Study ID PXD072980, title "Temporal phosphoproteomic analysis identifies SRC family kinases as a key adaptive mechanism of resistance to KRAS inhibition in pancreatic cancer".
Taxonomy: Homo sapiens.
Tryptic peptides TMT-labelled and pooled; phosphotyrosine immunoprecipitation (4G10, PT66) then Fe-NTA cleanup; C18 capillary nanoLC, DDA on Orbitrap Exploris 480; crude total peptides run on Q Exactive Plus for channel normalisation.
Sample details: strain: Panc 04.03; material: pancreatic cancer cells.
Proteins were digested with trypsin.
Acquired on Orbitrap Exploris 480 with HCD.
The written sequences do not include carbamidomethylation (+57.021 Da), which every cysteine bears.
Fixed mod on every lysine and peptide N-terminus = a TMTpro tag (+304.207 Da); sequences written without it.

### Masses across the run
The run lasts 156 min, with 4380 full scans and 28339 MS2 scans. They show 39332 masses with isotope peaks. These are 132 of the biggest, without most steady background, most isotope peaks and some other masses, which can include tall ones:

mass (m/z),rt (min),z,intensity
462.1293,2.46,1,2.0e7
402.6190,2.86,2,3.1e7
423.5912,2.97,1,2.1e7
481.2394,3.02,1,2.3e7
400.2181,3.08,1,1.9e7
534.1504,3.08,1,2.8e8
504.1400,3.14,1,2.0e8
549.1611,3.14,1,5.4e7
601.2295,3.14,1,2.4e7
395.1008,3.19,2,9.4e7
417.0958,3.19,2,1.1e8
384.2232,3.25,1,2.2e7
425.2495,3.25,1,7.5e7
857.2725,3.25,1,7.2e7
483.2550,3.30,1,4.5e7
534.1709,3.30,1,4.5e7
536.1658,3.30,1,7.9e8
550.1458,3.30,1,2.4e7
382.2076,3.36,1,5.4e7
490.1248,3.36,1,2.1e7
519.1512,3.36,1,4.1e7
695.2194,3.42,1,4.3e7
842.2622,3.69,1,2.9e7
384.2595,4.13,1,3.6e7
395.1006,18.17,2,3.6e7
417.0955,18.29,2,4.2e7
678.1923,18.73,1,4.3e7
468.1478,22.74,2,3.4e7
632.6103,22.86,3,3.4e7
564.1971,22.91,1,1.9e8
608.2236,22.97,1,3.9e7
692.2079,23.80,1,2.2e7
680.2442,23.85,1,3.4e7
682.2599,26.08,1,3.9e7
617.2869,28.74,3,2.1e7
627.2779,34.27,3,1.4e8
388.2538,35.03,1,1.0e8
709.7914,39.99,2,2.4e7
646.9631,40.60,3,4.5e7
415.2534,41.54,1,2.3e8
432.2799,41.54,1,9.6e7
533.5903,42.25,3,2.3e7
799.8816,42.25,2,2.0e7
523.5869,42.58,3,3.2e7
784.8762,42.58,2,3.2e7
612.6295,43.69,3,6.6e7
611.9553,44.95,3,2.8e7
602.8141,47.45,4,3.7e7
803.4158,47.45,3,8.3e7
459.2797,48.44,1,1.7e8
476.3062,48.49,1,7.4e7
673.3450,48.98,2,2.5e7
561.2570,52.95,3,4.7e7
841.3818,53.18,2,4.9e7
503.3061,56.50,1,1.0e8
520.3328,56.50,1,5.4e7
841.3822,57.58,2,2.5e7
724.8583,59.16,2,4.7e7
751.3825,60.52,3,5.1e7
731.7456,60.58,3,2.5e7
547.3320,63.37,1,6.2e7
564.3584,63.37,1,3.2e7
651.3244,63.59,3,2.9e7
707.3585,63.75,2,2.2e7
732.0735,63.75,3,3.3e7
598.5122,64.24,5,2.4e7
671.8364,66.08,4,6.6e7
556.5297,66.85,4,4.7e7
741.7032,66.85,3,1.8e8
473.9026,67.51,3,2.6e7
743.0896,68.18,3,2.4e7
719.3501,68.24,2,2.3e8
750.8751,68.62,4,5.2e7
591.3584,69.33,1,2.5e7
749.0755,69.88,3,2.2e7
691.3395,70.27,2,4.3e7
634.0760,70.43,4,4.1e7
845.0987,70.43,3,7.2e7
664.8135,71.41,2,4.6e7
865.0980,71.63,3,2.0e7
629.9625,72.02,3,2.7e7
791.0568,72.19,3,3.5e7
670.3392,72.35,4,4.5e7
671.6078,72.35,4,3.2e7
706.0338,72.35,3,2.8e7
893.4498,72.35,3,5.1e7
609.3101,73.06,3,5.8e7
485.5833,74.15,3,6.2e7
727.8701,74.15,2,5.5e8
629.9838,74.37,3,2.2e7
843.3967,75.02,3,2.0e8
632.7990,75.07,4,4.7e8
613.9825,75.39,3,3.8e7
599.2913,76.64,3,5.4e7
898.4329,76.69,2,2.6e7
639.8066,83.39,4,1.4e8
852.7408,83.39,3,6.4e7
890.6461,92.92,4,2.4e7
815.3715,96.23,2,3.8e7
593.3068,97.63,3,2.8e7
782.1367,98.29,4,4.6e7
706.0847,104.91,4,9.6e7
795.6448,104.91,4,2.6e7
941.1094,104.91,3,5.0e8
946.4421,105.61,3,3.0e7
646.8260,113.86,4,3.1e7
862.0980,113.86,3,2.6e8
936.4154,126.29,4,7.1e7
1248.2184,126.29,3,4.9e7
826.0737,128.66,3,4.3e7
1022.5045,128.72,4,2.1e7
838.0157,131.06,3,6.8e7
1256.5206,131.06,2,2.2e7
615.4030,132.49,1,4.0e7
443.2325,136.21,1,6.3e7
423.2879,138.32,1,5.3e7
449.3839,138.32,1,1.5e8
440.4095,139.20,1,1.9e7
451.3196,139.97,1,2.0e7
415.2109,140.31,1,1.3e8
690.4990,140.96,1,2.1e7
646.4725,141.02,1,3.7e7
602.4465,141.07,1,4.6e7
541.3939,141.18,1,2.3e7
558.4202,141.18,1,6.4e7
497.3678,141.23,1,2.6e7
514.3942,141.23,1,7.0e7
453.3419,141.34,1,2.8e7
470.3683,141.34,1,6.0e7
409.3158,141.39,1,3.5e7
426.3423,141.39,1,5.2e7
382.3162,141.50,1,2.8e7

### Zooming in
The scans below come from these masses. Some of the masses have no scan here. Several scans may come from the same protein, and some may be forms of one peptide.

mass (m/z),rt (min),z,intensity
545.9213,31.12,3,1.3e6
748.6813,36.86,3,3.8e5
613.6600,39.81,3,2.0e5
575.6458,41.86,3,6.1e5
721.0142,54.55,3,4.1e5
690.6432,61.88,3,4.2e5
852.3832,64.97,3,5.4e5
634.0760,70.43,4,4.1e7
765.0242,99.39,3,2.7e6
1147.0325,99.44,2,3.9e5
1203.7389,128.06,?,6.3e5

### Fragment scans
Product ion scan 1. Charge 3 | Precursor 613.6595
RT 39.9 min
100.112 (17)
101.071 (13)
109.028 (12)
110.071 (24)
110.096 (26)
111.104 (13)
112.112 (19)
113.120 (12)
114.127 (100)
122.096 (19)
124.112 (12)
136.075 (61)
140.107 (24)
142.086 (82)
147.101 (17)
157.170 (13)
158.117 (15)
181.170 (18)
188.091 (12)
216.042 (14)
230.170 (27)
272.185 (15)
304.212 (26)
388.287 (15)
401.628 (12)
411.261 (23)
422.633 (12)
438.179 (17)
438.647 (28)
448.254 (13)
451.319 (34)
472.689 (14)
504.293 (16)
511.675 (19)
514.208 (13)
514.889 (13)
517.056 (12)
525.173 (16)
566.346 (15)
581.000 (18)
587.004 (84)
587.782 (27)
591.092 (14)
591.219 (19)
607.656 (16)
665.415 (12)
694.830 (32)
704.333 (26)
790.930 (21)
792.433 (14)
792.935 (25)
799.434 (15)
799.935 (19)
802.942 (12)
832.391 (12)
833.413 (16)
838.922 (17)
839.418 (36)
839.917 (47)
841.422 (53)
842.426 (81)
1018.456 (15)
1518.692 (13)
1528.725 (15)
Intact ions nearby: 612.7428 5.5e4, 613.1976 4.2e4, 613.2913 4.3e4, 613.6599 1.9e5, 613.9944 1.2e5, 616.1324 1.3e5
Fragment assignments: imm Q 101.071; imm Y 136.075; imm Y(ph) 216.042; y4^2 411.261; y1 451.319; y6^2 504.293; y2 566.346; p-H3PO4^3 581.000; b7^2 587.782; p-H2O^3 607.656; y3 665.415; b9^2 694.830; b3 704.333; b4 832.391; b6 1018.456
Best match: Y(ph)GVQADRVDK
Conf.: 99%

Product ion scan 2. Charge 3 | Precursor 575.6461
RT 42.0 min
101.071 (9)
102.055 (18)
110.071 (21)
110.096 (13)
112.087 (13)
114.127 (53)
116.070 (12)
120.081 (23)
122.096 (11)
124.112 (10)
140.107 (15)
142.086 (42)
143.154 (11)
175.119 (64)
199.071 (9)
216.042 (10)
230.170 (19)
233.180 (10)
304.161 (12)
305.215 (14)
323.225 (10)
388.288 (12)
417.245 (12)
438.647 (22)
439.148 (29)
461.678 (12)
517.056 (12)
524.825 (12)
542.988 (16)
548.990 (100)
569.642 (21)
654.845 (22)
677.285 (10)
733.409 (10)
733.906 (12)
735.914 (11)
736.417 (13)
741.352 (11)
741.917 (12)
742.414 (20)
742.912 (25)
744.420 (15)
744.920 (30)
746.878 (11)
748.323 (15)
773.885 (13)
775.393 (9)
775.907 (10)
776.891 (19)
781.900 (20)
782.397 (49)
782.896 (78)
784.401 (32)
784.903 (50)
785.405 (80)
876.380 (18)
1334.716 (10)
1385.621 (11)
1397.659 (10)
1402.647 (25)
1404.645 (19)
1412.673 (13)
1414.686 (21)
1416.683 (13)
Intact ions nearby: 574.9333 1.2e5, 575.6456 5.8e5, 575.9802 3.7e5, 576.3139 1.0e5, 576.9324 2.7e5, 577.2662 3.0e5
Fragment assignments: imm Q 101.071; imm E 102.055; imm R-NH3 112.087; y1 175.119; imm Y(ph) 216.042; y2 304.161; whole tag 305.215; y3 417.245; y6^2 524.825; p-H3PO4^3 542.988; p-H2O^3 569.642; b5^2 654.845; b2 677.285; b3 748.323; b7^2 775.907; b4 876.380
Best match: Y(ph)EAQKLER
Conf.: 99%

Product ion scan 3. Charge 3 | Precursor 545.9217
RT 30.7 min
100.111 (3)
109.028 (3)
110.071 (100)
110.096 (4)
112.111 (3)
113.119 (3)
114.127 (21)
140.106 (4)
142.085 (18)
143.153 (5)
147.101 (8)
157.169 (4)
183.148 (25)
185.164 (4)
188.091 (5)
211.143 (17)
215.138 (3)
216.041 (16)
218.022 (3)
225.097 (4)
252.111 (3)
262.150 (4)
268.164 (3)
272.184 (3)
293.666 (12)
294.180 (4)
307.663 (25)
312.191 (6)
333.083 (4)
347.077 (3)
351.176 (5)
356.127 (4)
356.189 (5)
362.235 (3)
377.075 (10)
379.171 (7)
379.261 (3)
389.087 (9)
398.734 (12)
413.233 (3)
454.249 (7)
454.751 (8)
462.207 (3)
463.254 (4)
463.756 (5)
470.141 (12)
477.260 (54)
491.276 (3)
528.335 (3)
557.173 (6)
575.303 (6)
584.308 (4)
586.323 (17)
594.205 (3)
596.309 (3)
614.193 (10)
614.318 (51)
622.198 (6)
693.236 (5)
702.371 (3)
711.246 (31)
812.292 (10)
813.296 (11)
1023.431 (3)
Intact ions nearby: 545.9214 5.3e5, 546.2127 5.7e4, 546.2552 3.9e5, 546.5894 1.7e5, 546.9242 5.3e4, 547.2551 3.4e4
Fragment assignments: imm H 110.071; internal PL-CO 183.148; internal PL 211.143; internal LT 215.138; imm Y(ph) 216.041; internal SH 225.097; internal PLT-H2O 294.180; b3^2 307.663; internal PLT 312.191; y2 333.083; y6^2 356.127; b4^2 356.189; b1 362.235; internal PGSH 379.171; b6-H2O^2 454.249; b6-H2O^2 M+1 454.751; b6^2 463.254; y3 470.141; b2 477.260; y4 557.173; a3 586.323; b3-H2O 596.309; y5 614.193; b3 614.318; internal PGSHY(ph) 622.198; y6-H2O 693.236; y6 711.246; y7 812.292; y7 M+1 813.296
Best match: GDHPLTPGSHY(ph)A
Conf.: 99%

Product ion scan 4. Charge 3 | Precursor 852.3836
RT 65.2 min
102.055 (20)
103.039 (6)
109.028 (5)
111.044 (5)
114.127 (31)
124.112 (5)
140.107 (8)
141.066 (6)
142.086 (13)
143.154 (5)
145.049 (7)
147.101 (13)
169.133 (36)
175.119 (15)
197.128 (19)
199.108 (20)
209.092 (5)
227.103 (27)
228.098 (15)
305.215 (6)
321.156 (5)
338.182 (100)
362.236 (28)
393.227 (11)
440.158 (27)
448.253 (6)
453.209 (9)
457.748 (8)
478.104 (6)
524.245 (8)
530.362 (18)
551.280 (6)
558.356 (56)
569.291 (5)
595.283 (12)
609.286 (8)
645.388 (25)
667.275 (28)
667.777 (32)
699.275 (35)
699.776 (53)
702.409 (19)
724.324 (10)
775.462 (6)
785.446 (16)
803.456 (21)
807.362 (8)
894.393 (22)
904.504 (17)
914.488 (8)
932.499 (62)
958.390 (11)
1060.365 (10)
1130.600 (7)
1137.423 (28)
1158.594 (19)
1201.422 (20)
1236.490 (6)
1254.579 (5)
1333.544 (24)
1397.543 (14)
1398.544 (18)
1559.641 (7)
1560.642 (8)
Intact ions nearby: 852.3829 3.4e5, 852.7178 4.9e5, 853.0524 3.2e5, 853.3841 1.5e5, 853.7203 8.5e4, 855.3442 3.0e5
Fragment assignments: imm E 102.055; internal PV-CO 169.133; y1 175.119; internal PV 197.128; internal EP-CO 199.108; internal EP-H2O 209.092; internal EP 227.103; whole tag 305.215; y2-NH3 321.156; y2 338.182; b1 362.236; internal PVY(ph) 440.158; y3 453.209; internal Y(ph)SM(ox) 478.104; y4 524.245; a3 530.362; b3 558.356; y5 595.283; b4 645.388; y11-CH4SO^2 667.275; y11-CH4SO^2 M+1 667.777; y11^2 699.275; y11^2 M+1 699.776; b5 702.409; y6 724.324; a6 775.462; b6-H2O 785.446; b6 803.456; y7-CH4SO 807.362; y8-CH4SO 894.393; a7 904.504; b7-H2O 914.488; b7 932.499; y8 958.390; a9 1130.600; y9-CH4SO 1137.423; b9 1158.594; y9 1201.422; y10-CH4SO 1236.490; y11-CH4SO 1333.544; y11 1397.543; y11 M+1 1398.544; y13-CH4SO 1559.641; y13-CH4SO M+1 1560.642
Best match: GPVSGTEPEPVY(ph)SM(ox)EAADYR
Conf.: 99%

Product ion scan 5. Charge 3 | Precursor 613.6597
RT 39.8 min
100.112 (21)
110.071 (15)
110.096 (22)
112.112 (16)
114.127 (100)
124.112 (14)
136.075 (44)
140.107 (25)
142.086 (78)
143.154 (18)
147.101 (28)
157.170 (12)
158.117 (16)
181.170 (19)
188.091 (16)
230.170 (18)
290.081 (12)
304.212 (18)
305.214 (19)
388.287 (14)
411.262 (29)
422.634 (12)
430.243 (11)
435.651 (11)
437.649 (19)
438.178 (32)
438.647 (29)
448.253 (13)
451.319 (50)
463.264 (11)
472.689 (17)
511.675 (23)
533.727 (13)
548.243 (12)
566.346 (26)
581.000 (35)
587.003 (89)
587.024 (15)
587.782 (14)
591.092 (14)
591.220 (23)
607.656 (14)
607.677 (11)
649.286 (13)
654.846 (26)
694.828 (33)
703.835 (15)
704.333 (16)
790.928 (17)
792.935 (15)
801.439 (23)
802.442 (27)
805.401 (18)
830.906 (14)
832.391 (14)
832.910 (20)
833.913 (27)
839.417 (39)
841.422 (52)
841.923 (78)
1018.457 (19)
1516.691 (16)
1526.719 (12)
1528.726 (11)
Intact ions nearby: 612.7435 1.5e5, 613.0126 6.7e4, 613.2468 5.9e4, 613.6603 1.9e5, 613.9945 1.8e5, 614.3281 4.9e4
The same precursor as scan 1 and at about the same time. Shared peaks include scan 1's b3, b4, b6, b7^2, b9^2, y1, y2 and y4^2.
Fragment assignments: imm Y 136.075; whole tag 305.214; y4^2 411.262; y1 451.319; b1 548.243; y2 566.346; p-H3PO4^3 581.000; b7^2 587.782; p-H2O^3 607.656; b9^2 694.828; b3 704.333; b4 832.391; b6 1018.457
Best match: Y(ph)GVQADRVDK
Conf.: 99%

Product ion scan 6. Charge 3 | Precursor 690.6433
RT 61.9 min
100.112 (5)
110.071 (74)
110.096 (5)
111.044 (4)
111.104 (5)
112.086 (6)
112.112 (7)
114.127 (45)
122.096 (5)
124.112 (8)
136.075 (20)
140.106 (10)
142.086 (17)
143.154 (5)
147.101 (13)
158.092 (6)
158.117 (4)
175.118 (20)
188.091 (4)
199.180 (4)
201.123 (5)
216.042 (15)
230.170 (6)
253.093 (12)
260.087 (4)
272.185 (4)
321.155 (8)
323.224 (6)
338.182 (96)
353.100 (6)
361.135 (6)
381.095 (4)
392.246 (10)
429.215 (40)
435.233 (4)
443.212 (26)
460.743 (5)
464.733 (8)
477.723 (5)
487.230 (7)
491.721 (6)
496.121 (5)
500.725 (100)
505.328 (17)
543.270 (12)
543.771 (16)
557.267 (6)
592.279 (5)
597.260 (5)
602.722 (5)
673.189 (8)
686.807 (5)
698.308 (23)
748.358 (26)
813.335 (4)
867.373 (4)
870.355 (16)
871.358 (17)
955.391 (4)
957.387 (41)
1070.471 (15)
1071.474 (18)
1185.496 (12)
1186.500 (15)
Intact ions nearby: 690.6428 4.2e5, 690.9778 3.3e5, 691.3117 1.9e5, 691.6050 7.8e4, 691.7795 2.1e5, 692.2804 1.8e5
Fragment assignments: imm H 110.071; imm R-NH3 112.086; imm Y 136.075; y1-NH3 158.092; y1 175.118; internal IS 201.123; imm Y(ph) 216.042; internal HD 253.093; internal SGD 260.087; y2-NH3 321.155; y2 338.182; internal Y(ph)H-CO 353.100; internal SGDT 361.135; internal Y(ph)H 381.095; b1 392.246; b4^2 443.212; b5-H2O^2 491.721; internal Y(ph)HD 496.121; b5^2 500.725; b2 505.328; b6^2 557.267; y5 597.260; b9^2 686.807; y6 698.308; b3 748.358; y7 813.335; y8 870.355; y8 M+1 871.358; y9 957.387; y10 1070.471; y10 M+1 1071.474; y11 1185.496; y11 M+1 1186.500
Best match: SLY(ph)HDISGDTSGDYR
Conf.: 99%

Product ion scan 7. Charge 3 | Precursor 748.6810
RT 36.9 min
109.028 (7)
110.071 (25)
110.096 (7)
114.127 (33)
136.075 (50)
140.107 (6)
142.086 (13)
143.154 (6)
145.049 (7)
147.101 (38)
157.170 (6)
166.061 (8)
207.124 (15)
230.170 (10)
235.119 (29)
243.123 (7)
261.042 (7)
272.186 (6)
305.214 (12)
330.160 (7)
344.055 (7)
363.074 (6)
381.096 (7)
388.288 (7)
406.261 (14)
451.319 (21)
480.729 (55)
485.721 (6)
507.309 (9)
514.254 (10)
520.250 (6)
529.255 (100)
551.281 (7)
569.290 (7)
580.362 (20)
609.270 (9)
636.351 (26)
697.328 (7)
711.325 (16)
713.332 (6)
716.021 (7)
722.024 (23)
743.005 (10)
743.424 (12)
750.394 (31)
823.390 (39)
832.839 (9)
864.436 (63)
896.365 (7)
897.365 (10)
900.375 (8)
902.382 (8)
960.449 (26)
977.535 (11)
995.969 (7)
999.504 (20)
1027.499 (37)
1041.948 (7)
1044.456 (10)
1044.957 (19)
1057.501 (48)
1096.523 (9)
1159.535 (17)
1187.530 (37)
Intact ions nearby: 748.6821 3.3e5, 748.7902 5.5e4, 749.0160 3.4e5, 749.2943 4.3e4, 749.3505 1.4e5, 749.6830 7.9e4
Fragment assignments: imm H 110.071; imm Y 136.075; internal PH-CO 207.124; internal PH 235.119; whole tag 305.214; internal HY(ph) 381.096; b1 406.261; y1 451.319; y4^2 480.729; b2 507.309; y5-H2O^2 520.250; y5^2 529.255; y2 580.362; y6^2 609.270; b3 636.351; b9^2 711.325; p-H3PO4^3 716.021; p-NH3^3 743.005; b4 750.394; y3 823.390; b10^2 832.839; b5 864.436; b11^2 897.365; y4 960.449; a6 999.504; b6 1027.499; y5 1057.501; a7 1159.535; b7 1187.530
Best match: TTENNYCPHY(ph)EK
Conf.: 99%

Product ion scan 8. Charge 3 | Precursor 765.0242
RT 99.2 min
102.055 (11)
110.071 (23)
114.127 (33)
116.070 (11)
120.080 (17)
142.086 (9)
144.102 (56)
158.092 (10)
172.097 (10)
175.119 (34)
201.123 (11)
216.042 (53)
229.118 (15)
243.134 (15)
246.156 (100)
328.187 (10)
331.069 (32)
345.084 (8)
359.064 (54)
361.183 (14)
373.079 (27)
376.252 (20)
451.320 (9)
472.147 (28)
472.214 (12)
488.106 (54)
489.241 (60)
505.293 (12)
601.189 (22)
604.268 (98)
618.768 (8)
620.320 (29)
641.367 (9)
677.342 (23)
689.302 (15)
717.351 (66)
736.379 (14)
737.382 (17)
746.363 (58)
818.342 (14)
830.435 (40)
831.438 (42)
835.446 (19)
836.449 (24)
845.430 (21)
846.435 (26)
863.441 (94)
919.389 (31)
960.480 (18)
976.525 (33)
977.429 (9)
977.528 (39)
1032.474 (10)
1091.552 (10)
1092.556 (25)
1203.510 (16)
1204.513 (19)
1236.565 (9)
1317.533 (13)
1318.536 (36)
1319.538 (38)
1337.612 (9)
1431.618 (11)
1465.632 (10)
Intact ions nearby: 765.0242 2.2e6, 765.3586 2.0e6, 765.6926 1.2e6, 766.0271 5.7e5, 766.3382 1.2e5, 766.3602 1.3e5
Fragment assignments: imm E 102.055; y1-NH3 158.092; y1 175.119; internal ID-CO 201.123; imm Y(ph) 216.042; internal ID 229.118; internal EL 243.134; y2 246.156; internal VID 328.187; internal DY(ph)-CO 331.069; internal Y(ph)E-CO 345.084; internal DY(ph) 359.064; y3 361.183; internal Y(ph)E 373.079; b1 376.252; internal IDY(ph) 472.147; y4-NH3 472.214; internal DY(ph)E 488.106; y4 489.241; b2 505.293; internal IDY(ph)E 601.189; y5 604.268; b3 620.320; b4 677.342; y6 717.351; b5-H2O 746.363; y7 830.435; y7 M+1 831.438; a6 835.446; b6-H2O 845.430; b6 863.441; b7 976.525; b7 M+1 977.528; b8 1091.552; y10 1317.533
Best match: AEDGSVIDY(ph)ELIDQDAR
Conf.: 99%

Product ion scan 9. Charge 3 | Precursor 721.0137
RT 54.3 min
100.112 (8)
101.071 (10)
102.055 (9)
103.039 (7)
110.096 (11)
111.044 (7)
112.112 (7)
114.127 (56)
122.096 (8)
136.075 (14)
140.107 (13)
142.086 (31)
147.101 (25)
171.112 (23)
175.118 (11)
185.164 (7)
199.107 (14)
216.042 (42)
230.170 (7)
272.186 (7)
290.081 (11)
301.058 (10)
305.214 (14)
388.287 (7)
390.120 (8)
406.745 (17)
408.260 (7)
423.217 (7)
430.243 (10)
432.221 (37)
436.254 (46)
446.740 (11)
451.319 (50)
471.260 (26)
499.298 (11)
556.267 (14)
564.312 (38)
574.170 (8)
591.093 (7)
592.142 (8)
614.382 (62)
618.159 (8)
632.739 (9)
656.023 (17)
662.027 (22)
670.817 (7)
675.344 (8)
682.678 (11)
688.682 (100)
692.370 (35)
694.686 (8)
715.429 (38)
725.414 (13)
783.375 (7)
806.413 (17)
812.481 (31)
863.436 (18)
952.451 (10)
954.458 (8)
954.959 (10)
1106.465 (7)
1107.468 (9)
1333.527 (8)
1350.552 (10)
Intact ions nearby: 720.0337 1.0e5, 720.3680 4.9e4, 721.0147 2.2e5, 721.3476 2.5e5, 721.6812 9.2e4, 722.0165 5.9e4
Fragment assignments: imm Q 101.071; imm E 102.055; imm Y 136.075; imm Y(ph) 216.042; whole tag 305.214; y4^2 406.745; a1 408.260; b1 436.254; y1 451.319; b2 564.312; y2 614.382; b3-NH3 675.344; b3 692.370; y3 715.429; b4 806.413; y4 812.481; b5 863.436; b6 1106.465; b6 M+1 1107.468
Best match: MQQNGY(ph)ENPTYK
Conf.: 99%

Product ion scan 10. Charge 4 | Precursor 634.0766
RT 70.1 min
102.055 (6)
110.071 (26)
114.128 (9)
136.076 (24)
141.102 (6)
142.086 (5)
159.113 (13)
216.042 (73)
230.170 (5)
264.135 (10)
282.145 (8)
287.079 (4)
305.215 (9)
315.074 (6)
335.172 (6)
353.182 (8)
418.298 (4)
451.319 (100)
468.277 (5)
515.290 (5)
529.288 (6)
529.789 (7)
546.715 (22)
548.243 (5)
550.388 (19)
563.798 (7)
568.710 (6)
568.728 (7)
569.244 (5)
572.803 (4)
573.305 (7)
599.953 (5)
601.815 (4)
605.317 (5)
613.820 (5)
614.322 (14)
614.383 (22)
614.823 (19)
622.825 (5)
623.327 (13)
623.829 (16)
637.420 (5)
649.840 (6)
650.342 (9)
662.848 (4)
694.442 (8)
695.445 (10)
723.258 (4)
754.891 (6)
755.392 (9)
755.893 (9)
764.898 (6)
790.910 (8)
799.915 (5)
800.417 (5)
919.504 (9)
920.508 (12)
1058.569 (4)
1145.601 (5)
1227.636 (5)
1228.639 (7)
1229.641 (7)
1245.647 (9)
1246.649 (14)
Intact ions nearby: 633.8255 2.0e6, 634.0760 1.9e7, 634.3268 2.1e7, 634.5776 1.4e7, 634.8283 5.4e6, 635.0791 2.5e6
Fragment assignments: imm E 102.055; imm H 110.071; imm Y 136.076; imm Y(ph) 216.042; internal PPS-H2O 264.135; internal PPS 282.145; whole tag 305.215; internal PPSA 353.182; b1 418.298; y1 451.319; y2 550.388; b9-H2O^2 613.820; b9^2 622.825; y3 637.420; y4 694.442; b6 919.504
Best match: LSLEGDHSTPPSAY(ph)GSVK
Conf.: 55%
Alternatives: LSLEGDHST(ph)PPSAYGSVK (confidence 20%); LSLEGDHS(ph)TPPSAYGSVK (confidence 5%)
The site of the modification is ambiguous.

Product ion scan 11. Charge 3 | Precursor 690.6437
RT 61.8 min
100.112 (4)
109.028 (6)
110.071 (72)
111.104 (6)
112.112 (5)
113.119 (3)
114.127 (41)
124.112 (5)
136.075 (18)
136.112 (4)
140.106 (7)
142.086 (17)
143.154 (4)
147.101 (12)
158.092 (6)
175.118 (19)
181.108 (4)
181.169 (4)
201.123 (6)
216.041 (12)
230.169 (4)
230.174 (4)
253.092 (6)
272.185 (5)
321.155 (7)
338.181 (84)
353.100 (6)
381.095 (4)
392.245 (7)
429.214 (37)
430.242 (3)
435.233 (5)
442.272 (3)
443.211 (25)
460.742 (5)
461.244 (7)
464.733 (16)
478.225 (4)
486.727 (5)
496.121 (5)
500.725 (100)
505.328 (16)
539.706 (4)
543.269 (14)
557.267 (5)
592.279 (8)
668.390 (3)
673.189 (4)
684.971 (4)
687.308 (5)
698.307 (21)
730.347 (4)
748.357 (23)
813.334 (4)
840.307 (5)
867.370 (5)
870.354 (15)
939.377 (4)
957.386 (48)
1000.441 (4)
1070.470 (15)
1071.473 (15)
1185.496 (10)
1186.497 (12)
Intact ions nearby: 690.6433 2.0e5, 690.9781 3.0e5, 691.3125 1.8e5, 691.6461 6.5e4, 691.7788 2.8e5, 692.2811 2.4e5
The same precursor as scan 6 and at about the same time. Shared peaks include that scan's y1, y2, y6, y7, y8, y9, y10 and y11.
Fragment assignments: imm H 110.071; imm Y 136.075; y1-NH3 158.092; y1 175.118; internal IS 201.123; imm Y(ph) 216.041; internal HD 253.092; y2-NH3 321.155; y2 338.181; internal Y(ph)H-CO 353.100; internal Y(ph)H 381.095; b1 392.245; b4^2 443.211; internal Y(ph)HD 496.121; b5^2 500.725; b2 505.328; b6^2 557.267; p-NH3^3 684.971; y6 698.307; b3-H2O 730.347; b3 748.357; y7 813.334; y8 870.354; y9-H2O 939.377; y9 957.386; b5 1000.441; y10 1070.470; y10 M+1 1071.473; y11 1185.496; y11 M+1 1186.497
Best match: SLY(ph)HDISGDTSGDYR
Conf.: 99%

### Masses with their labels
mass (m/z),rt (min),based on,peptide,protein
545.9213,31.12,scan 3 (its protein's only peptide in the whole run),GDHPLTPGSHY(ph)A,ORAI1 (rests on one peptide)
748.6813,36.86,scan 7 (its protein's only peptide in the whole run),TTENNYCPHY(ph)EK,EFNB1 (rests on one peptide)
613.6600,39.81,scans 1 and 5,Y(ph)GVQADRVDK,CTTN
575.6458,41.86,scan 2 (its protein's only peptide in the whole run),Y(ph)EAQKLER,ACOT7 (rests on one peptide)
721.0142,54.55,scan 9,MQQNGY(ph)ENPTYK,APP
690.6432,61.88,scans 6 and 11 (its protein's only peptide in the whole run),SLY(ph)HDISGDTSGDYR,ANXA11 (rests on one peptide)
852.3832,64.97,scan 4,GPVSGTEPEPVY(ph)SM(ox)EAADYR,CTTN
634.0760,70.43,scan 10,LSLEGDHSTPPSAY(ph)GSVK (site uncertain),ANXA2 (or a close relative)
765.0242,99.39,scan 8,AEDGSVIDY(ph)ELIDQDAR,ANXA2
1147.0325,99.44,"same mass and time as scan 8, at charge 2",AEDGSVIDY(ph)ELIDQDAR,ANXA2
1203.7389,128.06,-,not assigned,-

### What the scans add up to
- Scans 1, 4 and 5: 2 peptides of Src substrate cortactin (CTTN, Q14247). These scans cover residues 162-171 and 435-454 of its 550 residues.
- Scans 8 and 10: 2 peptides of Annexin A2 (ANXA2, P07355). These scans cover residues 11-28 and 180-196 of its 339 residues. 1 of the peptides could also come from a close relative.